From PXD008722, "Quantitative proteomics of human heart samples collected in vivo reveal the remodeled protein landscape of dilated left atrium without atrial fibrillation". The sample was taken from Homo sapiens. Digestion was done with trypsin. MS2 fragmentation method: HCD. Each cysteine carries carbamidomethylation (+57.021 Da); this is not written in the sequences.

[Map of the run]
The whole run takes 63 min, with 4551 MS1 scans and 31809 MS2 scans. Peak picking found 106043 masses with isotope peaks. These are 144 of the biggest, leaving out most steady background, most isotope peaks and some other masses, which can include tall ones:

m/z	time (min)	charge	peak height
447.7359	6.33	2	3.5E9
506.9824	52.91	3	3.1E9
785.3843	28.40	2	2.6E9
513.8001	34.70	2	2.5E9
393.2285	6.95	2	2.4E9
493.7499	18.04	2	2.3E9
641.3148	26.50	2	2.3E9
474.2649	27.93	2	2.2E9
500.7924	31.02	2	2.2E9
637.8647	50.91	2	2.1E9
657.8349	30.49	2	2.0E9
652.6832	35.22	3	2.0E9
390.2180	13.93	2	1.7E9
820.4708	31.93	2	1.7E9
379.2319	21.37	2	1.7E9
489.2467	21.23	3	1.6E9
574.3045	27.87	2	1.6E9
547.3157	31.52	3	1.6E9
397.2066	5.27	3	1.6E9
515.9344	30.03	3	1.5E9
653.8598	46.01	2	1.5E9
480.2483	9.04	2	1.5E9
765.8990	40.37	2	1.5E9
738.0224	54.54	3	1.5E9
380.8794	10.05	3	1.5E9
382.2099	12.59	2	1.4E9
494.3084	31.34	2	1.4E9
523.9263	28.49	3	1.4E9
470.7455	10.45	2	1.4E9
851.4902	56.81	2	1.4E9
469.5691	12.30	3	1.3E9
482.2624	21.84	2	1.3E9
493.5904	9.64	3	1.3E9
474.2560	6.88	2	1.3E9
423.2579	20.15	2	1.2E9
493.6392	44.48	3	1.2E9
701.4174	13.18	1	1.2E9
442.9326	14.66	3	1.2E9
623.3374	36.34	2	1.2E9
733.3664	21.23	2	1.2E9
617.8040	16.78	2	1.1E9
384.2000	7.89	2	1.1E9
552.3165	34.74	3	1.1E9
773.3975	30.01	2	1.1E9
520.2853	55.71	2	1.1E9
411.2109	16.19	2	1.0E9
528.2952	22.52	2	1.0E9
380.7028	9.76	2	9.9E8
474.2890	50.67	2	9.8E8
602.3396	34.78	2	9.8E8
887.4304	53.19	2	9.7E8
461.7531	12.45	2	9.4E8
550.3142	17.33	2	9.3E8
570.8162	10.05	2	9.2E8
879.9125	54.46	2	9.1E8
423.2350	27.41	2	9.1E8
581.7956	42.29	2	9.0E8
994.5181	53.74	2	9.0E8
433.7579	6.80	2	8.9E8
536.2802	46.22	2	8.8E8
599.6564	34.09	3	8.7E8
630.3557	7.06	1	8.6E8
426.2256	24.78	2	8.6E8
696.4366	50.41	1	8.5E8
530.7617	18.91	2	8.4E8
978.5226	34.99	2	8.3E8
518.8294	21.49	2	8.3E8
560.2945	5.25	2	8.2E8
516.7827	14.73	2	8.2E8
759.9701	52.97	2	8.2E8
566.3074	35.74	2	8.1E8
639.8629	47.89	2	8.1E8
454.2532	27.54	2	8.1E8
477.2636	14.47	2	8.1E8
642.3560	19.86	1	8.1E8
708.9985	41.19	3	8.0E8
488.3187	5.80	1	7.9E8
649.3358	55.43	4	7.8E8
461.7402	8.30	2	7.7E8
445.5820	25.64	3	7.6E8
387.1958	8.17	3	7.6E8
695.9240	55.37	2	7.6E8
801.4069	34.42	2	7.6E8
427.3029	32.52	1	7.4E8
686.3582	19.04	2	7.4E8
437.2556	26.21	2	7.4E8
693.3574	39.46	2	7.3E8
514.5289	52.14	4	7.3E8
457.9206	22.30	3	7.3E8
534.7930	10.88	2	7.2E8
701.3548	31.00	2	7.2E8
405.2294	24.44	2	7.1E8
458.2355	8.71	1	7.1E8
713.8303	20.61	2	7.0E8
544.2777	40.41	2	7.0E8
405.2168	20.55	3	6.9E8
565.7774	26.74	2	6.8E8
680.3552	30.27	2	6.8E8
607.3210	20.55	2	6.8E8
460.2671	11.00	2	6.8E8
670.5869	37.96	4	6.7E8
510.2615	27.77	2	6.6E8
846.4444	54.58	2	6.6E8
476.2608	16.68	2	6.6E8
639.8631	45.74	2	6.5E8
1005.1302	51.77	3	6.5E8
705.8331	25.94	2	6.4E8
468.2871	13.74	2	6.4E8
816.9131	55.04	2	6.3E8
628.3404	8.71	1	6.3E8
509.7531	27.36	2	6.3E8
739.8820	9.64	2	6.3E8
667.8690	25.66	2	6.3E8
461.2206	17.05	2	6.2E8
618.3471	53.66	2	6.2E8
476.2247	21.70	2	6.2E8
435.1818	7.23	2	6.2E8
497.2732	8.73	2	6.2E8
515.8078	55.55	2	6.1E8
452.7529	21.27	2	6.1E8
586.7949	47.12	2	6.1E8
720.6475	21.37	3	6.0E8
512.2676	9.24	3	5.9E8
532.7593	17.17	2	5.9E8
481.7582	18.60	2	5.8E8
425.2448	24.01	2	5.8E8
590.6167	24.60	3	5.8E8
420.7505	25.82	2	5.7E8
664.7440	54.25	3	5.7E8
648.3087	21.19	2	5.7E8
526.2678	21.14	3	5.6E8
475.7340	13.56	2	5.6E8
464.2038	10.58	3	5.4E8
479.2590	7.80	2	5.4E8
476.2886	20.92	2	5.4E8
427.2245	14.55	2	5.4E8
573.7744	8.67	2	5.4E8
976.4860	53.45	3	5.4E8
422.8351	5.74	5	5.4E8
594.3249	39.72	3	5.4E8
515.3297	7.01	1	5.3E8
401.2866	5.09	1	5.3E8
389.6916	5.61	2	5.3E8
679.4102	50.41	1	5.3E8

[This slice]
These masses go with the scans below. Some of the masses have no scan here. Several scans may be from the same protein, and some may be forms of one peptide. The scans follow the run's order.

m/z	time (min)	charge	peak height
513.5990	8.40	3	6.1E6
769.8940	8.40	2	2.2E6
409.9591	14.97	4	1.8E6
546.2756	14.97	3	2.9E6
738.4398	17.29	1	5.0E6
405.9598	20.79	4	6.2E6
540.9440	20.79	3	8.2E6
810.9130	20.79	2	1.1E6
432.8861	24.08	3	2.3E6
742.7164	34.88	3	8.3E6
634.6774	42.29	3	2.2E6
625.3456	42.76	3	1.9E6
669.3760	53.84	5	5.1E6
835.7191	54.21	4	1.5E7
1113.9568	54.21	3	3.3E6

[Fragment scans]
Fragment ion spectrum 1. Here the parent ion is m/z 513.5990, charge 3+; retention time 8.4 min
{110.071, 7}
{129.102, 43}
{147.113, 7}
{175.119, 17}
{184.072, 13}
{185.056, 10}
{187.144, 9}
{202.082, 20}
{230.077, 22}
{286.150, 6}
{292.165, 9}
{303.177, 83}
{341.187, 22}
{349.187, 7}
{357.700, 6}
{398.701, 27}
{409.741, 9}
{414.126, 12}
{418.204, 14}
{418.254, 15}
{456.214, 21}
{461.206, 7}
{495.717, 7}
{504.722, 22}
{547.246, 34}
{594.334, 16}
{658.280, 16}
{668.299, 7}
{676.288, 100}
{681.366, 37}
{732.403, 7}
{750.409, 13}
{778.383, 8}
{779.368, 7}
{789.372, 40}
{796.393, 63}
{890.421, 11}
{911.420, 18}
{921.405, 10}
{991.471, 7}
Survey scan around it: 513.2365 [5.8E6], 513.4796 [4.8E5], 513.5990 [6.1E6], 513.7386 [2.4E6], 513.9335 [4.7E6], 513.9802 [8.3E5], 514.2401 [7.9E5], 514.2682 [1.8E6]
Hits:
1) KYKQTTIEEDQR, very strong
Fragment annotation: 676.29 (y5), 303.18 (y2), 789.37 (y6), 547.25 (y4), 175.12 (y1), 658.28 (y5-H2O), 418.20 (y3), 750.41 (b6), 890.42 (y7), 292.17 (b2), 732.40 (b6-H2O), 991.47 (y8), 286.15 (y2-NH3)

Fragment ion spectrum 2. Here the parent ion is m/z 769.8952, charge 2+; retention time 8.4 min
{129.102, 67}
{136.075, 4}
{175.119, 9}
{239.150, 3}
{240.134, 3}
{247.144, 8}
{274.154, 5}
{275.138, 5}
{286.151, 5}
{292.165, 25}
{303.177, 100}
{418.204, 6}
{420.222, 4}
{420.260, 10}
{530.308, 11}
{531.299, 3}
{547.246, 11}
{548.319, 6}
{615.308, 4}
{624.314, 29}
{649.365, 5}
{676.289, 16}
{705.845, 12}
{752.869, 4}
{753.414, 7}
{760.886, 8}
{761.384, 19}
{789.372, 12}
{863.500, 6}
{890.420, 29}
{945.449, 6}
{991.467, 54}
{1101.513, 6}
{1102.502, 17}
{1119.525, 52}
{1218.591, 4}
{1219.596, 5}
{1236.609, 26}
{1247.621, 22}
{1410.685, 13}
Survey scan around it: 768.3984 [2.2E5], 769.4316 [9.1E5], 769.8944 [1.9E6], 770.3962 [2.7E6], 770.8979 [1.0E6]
Same neutral mass as scan 1, at another charge and at about the same time. Shared peaks include that scan's y1, y2, y3, y4, y5, y6, y7 and y8.
Hits:
1) KYKQTTIEEDQR, very strong
Fragment annotation: 303.18 (y2), 991.47 (y8), 1119.53 (y9), 624.31 (y10++), 890.42 (y7), 1236.61 (b10), 292.17 (b2), 1247.62 (y10), 761.38 (parent-NH3++), 1102.50 (y9-NH3), 676.29 (y5), 1410.69 (y11), 789.37 (y6), 705.85 (y11++), 547.25 (y4), 530.31 (b4-H2O), 420.26 (b3), 175.12 (y1), 760.89 (parent-H2O++), 1101.51 (y9-H2O), 863.50 (b7), 418.20 (y3), 548.32 (b4), 649.37 (b5), 286.15 (y2-NH3), 275.14 (b2-NH3), 1219.60 (b10-H2O M+1), 274.15 (b2-H2O), 136.08 (immonium Y), 1218.59 (b10-H2O), 615.31 (y10-H2O++), 420.22 (internal YKQ)

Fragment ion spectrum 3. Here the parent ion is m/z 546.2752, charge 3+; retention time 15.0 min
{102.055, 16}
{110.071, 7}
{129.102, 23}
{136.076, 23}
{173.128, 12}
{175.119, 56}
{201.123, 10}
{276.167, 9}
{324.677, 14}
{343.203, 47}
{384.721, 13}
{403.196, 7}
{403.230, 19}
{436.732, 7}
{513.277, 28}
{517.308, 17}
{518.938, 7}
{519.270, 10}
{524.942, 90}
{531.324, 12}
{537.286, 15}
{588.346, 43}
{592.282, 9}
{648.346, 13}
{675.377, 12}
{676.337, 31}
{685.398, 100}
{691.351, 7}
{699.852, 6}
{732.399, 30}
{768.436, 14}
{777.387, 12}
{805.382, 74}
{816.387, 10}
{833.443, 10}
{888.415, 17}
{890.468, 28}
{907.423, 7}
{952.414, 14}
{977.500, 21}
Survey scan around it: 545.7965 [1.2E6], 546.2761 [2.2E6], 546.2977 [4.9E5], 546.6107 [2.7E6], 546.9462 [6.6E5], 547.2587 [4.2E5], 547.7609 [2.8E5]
Hits:
1) IRDQYEM[Oxidation]PGKLDR, very strong
Fragment annotation: 685.40 (y6), 524.94 (parent-CH4SO+++), 805.38 (b6), 175.12 (y1), 343.20 (y6++), 588.35 (y5), 676.34 (b5), 513.28 (b4), 136.08 (immonium Y), 403.23 (y3), 888.42 (b7-CH4SO), 102.06 (immonium E), 952.41 (b7), 768.44 (y7-CH4SO), 648.35 (a5), 777.39 (a6), 531.32 (y4), 403.20 (b6++)
Looks chimeric with: LSGTGSAGATIR, 2+, precursor 545.80. Ions: 201.12 (b2), 517.31 (y5), 675.38 (y7), 732.40 (y8), 833.44 (y9), 890.47 (y10), 977.50 (y11)

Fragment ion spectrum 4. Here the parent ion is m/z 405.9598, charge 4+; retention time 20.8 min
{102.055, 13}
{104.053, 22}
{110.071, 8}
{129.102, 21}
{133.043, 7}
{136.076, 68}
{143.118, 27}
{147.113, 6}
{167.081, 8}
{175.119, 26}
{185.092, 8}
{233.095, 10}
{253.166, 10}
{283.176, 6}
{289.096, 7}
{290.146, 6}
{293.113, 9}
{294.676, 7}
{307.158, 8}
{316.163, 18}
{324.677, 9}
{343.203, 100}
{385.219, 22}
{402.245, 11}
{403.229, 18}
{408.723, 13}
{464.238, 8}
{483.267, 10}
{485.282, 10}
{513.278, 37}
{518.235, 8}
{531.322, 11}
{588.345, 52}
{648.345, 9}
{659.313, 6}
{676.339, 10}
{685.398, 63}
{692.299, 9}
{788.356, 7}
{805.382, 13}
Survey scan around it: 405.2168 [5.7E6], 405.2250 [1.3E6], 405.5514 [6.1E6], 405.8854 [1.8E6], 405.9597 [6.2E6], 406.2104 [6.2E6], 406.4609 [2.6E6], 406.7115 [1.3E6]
Against scan 3, the neutral mass is about 15.99 Da lighter. Recurring here: that scan's b5, b6, y1, y3, y4, y5, y6 and y6++.
Hits:
1) IRDQYEMPGKLDR, very strong
Fragment annotation: 343.20 (y6++), 136.08 (immonium Y), 685.40 (y6), 588.35 (y5), 513.28 (b4), 175.12 (y1), 104.05 (immonium M), 385.22 (b3), 403.23 (y3), 805.38 (b6), 102.06 (immonium E), 408.72 (y7++), 531.32 (y4), 676.34 (b5), 253.17 (b2-NH3), 485.28 (a4), 293.11 (internal YE), 648.35 (a5), 464.24 (y8-H2O++), 294.68 (y5++), 788.36 (b6-NH3), 283.18 (internal PGK), 290.15 (y2), 659.31 (b5-NH3)

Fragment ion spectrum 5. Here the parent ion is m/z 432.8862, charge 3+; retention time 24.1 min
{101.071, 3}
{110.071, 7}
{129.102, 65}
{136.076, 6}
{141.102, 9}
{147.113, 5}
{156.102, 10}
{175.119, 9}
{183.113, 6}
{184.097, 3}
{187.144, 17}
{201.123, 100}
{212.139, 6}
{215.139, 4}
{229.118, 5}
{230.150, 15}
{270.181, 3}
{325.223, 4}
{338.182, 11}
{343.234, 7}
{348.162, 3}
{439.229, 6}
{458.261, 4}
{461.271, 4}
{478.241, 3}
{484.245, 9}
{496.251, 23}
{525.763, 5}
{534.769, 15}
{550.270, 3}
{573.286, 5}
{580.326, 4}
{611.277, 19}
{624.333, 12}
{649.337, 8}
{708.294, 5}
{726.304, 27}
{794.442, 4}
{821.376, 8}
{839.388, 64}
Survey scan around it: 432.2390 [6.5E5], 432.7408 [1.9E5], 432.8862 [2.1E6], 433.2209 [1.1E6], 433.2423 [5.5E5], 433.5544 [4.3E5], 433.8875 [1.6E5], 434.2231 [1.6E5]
Hits:
1) DITKLDDGTYR, very strong
Fragment annotation: 201.12 (a2), 839.39 (y7), 726.30 (y6), 496.25 (y4), 611.28 (y5), 187.14 (internal IT-CO), 230.15 (internal TK), 534.77 (y9++), 338.18 (y2), 175.12 (y1), 484.25 (y8++), 821.38 (y7-H2O), 343.23 (internal ITK), 136.08 (immonium Y), 212.14 (internal TK-H2O), 439.23 (y3), 229.12 (b2), 525.76 (y9-H2O++), 708.29 (y6-H2O), 215.14 (internal IT), 458.26 (b4), 325.22 (internal ITK-H2O), 478.24 (y4-H2O)

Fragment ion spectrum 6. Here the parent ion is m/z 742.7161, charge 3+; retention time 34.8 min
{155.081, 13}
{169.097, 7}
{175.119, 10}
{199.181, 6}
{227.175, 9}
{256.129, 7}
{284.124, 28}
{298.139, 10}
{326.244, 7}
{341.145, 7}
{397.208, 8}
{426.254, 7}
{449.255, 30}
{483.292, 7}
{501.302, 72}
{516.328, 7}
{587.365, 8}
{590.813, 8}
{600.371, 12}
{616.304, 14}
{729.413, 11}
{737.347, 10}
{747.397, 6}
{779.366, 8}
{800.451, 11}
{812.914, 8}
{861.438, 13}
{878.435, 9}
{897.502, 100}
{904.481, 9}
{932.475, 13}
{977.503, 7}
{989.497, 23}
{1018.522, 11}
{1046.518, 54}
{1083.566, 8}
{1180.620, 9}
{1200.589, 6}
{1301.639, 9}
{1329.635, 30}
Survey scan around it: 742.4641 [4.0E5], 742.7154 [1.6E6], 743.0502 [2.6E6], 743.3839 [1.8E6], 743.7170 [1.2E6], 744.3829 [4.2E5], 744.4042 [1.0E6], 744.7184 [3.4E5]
Hits:
1) FRVLACNAGGPGEPAEVPGTVK, very strong
Fragment annotation: 897.50 (y9), 501.30 (y5), 1046.52 (b10), 1329.64 (b13), 449.26 (y9++), 284.12 (internal PGE), 989.50 (b9), 155.08 (internal GP), 861.44 (b7), 932.48 (b8), 600.37 (y6), 800.45 (y8), 1018.52 (a10), 729.41 (y7), 298.14 (internal EPA), 1301.64 (a13), 1180.62 (y12), 904.48 (a8), 587.37 (b5), 1083.57 (y11), 590.81 (y12++), 397.21 (internal PAEV), 256.13 (internal PGT), 341.15 (internal GPGE), 516.33 (b4), 483.29 (y5-H2O), 169.10 (internal PA), 747.40 (b6), 1200.59 (b12)

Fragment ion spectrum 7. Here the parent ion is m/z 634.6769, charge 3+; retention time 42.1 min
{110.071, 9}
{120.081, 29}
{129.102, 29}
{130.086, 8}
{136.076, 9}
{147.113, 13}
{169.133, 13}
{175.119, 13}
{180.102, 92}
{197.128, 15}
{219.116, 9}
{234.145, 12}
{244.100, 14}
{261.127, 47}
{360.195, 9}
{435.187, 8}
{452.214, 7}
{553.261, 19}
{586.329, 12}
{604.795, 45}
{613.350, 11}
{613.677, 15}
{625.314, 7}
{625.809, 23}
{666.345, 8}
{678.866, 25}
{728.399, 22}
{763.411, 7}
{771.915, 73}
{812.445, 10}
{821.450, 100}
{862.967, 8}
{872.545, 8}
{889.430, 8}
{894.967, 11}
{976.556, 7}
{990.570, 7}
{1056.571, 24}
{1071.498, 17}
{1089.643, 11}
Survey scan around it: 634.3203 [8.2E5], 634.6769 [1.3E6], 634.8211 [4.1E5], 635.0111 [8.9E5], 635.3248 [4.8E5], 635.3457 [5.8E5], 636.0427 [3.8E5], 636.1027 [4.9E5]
Hits:
1) LM[Oxidation]VSVSGRPPPVITW[Dioxidation]SK, strong
Fragment annotation: 821.45 (y15++), 771.92 (y14++), 261.13 (b2), 129.10 (y1-H2O), 678.87 (y12++), 1056.57 (y9), 728.40 (y13++), 553.26 (y4), 197.13 (b2-CH4SO), 147.11 (y1), 234.15 (y2), 894.97 (y16++), 812.45 (y15-H2O++), 360.20 (b3), 862.97 (y16-CH4SO++), 435.19 (y3-NH3), 130.09 (y1-NH3), 666.35 (y5), 976.56 (b10-CH4SO), 452.21 (y3)

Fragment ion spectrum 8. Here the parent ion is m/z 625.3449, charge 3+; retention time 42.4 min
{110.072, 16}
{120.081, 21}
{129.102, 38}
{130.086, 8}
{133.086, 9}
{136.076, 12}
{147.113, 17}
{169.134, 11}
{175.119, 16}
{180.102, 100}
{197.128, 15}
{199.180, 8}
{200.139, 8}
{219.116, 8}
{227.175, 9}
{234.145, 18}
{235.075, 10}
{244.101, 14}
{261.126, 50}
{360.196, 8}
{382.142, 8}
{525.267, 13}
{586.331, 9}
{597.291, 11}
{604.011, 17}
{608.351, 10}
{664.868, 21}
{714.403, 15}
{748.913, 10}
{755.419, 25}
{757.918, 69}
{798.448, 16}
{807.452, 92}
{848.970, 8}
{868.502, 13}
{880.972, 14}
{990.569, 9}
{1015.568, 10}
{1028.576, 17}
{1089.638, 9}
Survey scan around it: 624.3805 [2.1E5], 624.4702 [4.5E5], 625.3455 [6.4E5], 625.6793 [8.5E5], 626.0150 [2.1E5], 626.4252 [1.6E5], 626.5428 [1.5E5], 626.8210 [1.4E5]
Relative to scan 7, the neutral mass is about 28.00 Da lighter. Shared peaks include scan 7's b2, b3, y1 and y2. Shifted by that mass, divided by the ion's charge: scan 7's y4 to 525.27, y9 to 1028.58, y12++ to 664.87, y13++ to 714.40, y14++ to 757.92.
Hits:
1) LM[Oxidation]VSVSGRPPPVITW[Trp->Kynurenin]SK, strong
Fragment annotation: 807.45 (y15++), 757.92 (y14++), 261.13 (b2), 129.10 (y1-H2O), 664.87 (y12++), 234.15 (y2), 147.11 (y1), 1028.58 (y9), 604.01 (parent-CH4SO+++), 798.45 (y15-H2O++), 714.40 (y13++), 197.13 (b2-CH4SO), 880.97 (y16++), 525.27 (y4), 748.91 (y14-H2O++), 360.20 (b3), 130.09 (y1-NH3), 848.97 (y16-CH4SO++)

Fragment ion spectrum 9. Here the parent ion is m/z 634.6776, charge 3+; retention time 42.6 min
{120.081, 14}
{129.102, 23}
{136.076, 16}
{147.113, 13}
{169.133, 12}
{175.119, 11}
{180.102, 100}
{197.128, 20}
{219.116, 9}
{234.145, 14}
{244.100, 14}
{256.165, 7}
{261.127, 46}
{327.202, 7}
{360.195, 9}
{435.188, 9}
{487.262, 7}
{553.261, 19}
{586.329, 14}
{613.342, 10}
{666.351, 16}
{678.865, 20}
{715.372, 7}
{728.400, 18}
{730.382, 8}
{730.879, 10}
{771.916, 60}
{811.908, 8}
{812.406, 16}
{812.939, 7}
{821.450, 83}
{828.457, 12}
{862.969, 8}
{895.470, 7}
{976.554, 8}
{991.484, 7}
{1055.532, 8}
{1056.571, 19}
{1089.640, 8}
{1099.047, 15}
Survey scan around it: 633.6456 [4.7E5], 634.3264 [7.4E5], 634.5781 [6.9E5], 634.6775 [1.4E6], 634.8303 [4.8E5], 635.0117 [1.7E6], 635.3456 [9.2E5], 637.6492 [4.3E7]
The same precursor as scan 7. Shared peaks include that scan's y2, y4, y5, y9, y12++, y13++, y14++ and y15++.
Hits:
1) LM[Oxidation]VSVSGRPPPVITW[Dioxidation]SK, strong
Fragment annotation: 821.45 (y15++), 771.92 (y14++), 261.13 (b2), 129.10 (y1-H2O), 678.87 (y12++), 197.13 (b2-CH4SO), 1056.57 (y9), 553.26 (y4), 728.40 (y13++), 666.35 (y5), 234.15 (y2), 147.11 (y1), 613.34 (parent-CH4SO+++), 360.20 (b3), 435.19 (y3-NH3), 976.55 (b10-CH4SO), 812.94 (y15-NH3++)

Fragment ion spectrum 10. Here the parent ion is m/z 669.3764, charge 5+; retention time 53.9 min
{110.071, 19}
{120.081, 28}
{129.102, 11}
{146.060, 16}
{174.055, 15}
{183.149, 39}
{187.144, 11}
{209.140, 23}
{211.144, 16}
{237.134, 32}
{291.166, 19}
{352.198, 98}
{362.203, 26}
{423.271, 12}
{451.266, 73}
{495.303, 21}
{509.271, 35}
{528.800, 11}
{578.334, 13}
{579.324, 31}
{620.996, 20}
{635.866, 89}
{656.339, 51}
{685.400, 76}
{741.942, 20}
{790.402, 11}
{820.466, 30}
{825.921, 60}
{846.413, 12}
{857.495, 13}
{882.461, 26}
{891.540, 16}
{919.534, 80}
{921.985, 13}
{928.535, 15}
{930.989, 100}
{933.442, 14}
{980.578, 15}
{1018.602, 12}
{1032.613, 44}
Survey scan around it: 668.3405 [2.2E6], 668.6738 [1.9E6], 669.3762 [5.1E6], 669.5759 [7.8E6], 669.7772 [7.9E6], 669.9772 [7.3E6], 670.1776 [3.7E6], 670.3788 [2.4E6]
Hits:
1) TIHVPAGRPVELVIPIAGRPPPAASW[Trp->Kynurenin]FFAGSK, weak
Fragment annotation: 930.99 (y18++), 352.20 (b3), 635.87 (b12++), 685.40 (b13++), 451.27 (b4), 825.92 (y16++), 656.34 (y6), 183.15 (internal IP-CO), 509.27 (y5), 237.13 (internal HV), 579.32 (b11++), 120.08 (immonium F), 362.20 (y4), 882.46 (y17++), 209.14 (internal HV-CO), 495.30 (internal PIAGR), 741.94 (b14++), 621.00 (y18+++), 291.17 (y3), 110.07 (immonium H), 211.14 (internal IP), 980.58 (b19-NH3++), 933.44 (y8), 921.99 (y18-H2O++), 846.41 (y7), 423.27 (a4), 187.14 (a2), 129.10 (y1-H2O), 790.40 (y15++)

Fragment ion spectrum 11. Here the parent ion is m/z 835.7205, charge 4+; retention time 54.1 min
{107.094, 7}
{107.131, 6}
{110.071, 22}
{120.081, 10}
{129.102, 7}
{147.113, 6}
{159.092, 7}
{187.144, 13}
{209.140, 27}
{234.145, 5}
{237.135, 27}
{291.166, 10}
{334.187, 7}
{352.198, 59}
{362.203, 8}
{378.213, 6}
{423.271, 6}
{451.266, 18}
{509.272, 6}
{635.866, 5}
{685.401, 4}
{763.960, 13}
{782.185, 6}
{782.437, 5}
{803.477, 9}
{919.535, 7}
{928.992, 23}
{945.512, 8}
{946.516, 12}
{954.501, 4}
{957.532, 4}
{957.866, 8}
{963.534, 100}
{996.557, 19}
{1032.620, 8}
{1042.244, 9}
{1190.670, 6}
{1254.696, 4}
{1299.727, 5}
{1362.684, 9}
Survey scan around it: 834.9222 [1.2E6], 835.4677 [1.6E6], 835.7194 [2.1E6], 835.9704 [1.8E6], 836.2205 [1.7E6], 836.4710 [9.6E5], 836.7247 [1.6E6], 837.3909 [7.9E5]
Hits:
1) TIHVPAGRPVELVIPIAGRPPPAASWFFAGSK with an M+1 precursor, strong
Fragment annotation: 963.53 (y28+++), 352.20 (b3), 237.14 (internal HV), 209.14 (internal HV-CO), 928.99 (y18++), 110.07 (immonium H), 996.56 (y29+++), 451.27 (b4), 187.14 (a2), 291.17 (y3), 120.08 (immonium F), 1042.24 (y30+++), 1362.68 (y13), 362.20 (y4), 129.10 (y1-H2O), 159.09 (immonium W), 334.19 (b3-H2O), 147.11 (y1), 423.27 (a4), 509.27 (y5), 234.15 (y2), 635.87 (b12++), 685.40 (b13++)

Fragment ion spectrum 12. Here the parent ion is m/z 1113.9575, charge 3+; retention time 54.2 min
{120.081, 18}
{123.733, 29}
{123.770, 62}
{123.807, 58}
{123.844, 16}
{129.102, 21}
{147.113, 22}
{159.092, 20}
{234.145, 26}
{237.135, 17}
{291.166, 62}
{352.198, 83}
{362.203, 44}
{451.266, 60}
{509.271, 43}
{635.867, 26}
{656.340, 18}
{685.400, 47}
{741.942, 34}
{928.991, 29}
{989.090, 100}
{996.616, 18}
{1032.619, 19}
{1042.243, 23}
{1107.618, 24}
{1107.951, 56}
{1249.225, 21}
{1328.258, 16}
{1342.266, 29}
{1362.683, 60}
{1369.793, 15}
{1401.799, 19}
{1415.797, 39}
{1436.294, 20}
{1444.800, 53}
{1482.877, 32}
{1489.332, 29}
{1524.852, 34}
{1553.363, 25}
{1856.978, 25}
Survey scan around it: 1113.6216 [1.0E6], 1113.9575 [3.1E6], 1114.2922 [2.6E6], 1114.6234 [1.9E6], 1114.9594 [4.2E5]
Hits:
1) TIHVPAGRPVELVIPIAGRPPPAASWFFAGSK with an M+1 precursor, strong
Fragment annotation: 989.09 (b19++), 352.20 (b3), 291.17 (y3), 451.27 (b4), 1362.68 (y13), 1107.95 (parent-NH3+++), 1444.80 (y28++), 685.40 (b13++), 362.20 (y4), 509.27 (y5), 1415.80 (b27++), 1524.85 (b29++), 741.94 (b14++), 1482.88 (b14), 1342.27 (b26++), 928.99 (y18++), 1489.33 (b28++), 234.15 (y2), 635.87 (b12++), 1553.36 (b30++), 1856.98 (y18), 1107.62 (parent-H2O+++), 1042.24 (y30+++), 147.11 (y1), 1249.23 (b25++), 129.10 (y1-H2O), 1436.29 (y28-NH3++), 159.09 (immonium W), 656.34 (y6), 120.08 (immonium F), 237.14 (internal HV), 1369.79 (b13)

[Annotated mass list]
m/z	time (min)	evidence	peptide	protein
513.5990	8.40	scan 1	KYKQTTIEEDQR	TTN
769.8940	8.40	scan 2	KYKQTTIEEDQR	TTN
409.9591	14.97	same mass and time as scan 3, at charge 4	IRDQYEM[Oxidation]PGKLDR	TTN
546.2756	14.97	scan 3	IRDQYEM[Oxidation]PGKLDR	TTN
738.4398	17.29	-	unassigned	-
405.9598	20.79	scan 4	IRDQYEMPGKLDR	TTN
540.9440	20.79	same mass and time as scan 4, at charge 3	IRDQYEMPGKLDR	TTN
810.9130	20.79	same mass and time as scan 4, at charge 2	IRDQYEMPGKLDR	TTN
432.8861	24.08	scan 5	DITKLDDGTYR	TTN
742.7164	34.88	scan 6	FRVLACNAGGPGEPAEVPGTVK	TTN
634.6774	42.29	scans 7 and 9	LM[Oxidation]VSVSGRPPPVITW[Dioxidation]SK	TTN
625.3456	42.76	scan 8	LM[Oxidation]VSVSGRPPPVITW[Trp->Kynurenin]SK	TTN
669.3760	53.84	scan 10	TIHVPAGRPVELVIPIAGRPPPAASW[Trp->Kynurenin]FFAGSK (only a guess)	TTN, if the peptide is right
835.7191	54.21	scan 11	TIHVPAGRPVELVIPIAGRPPPAASWFFAGSK with an M+1 precursor	TTN
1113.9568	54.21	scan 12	TIHVPAGRPVELVIPIAGRPPPAASWFFAGSK with an M+1 precursor	TTN

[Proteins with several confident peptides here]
- Scans 1, 2, 3, 4, 5, 6, 7, 8, 9, 11 and 12: 6 peptides of Titin (TTN, Q8WZ42). These scans cover residues 30393-30409, 30674-30705, 31032-31053, 32557-32567, 32906-32917 and 32933-32945 of its 34350 residues. Scan 10 may belong here too.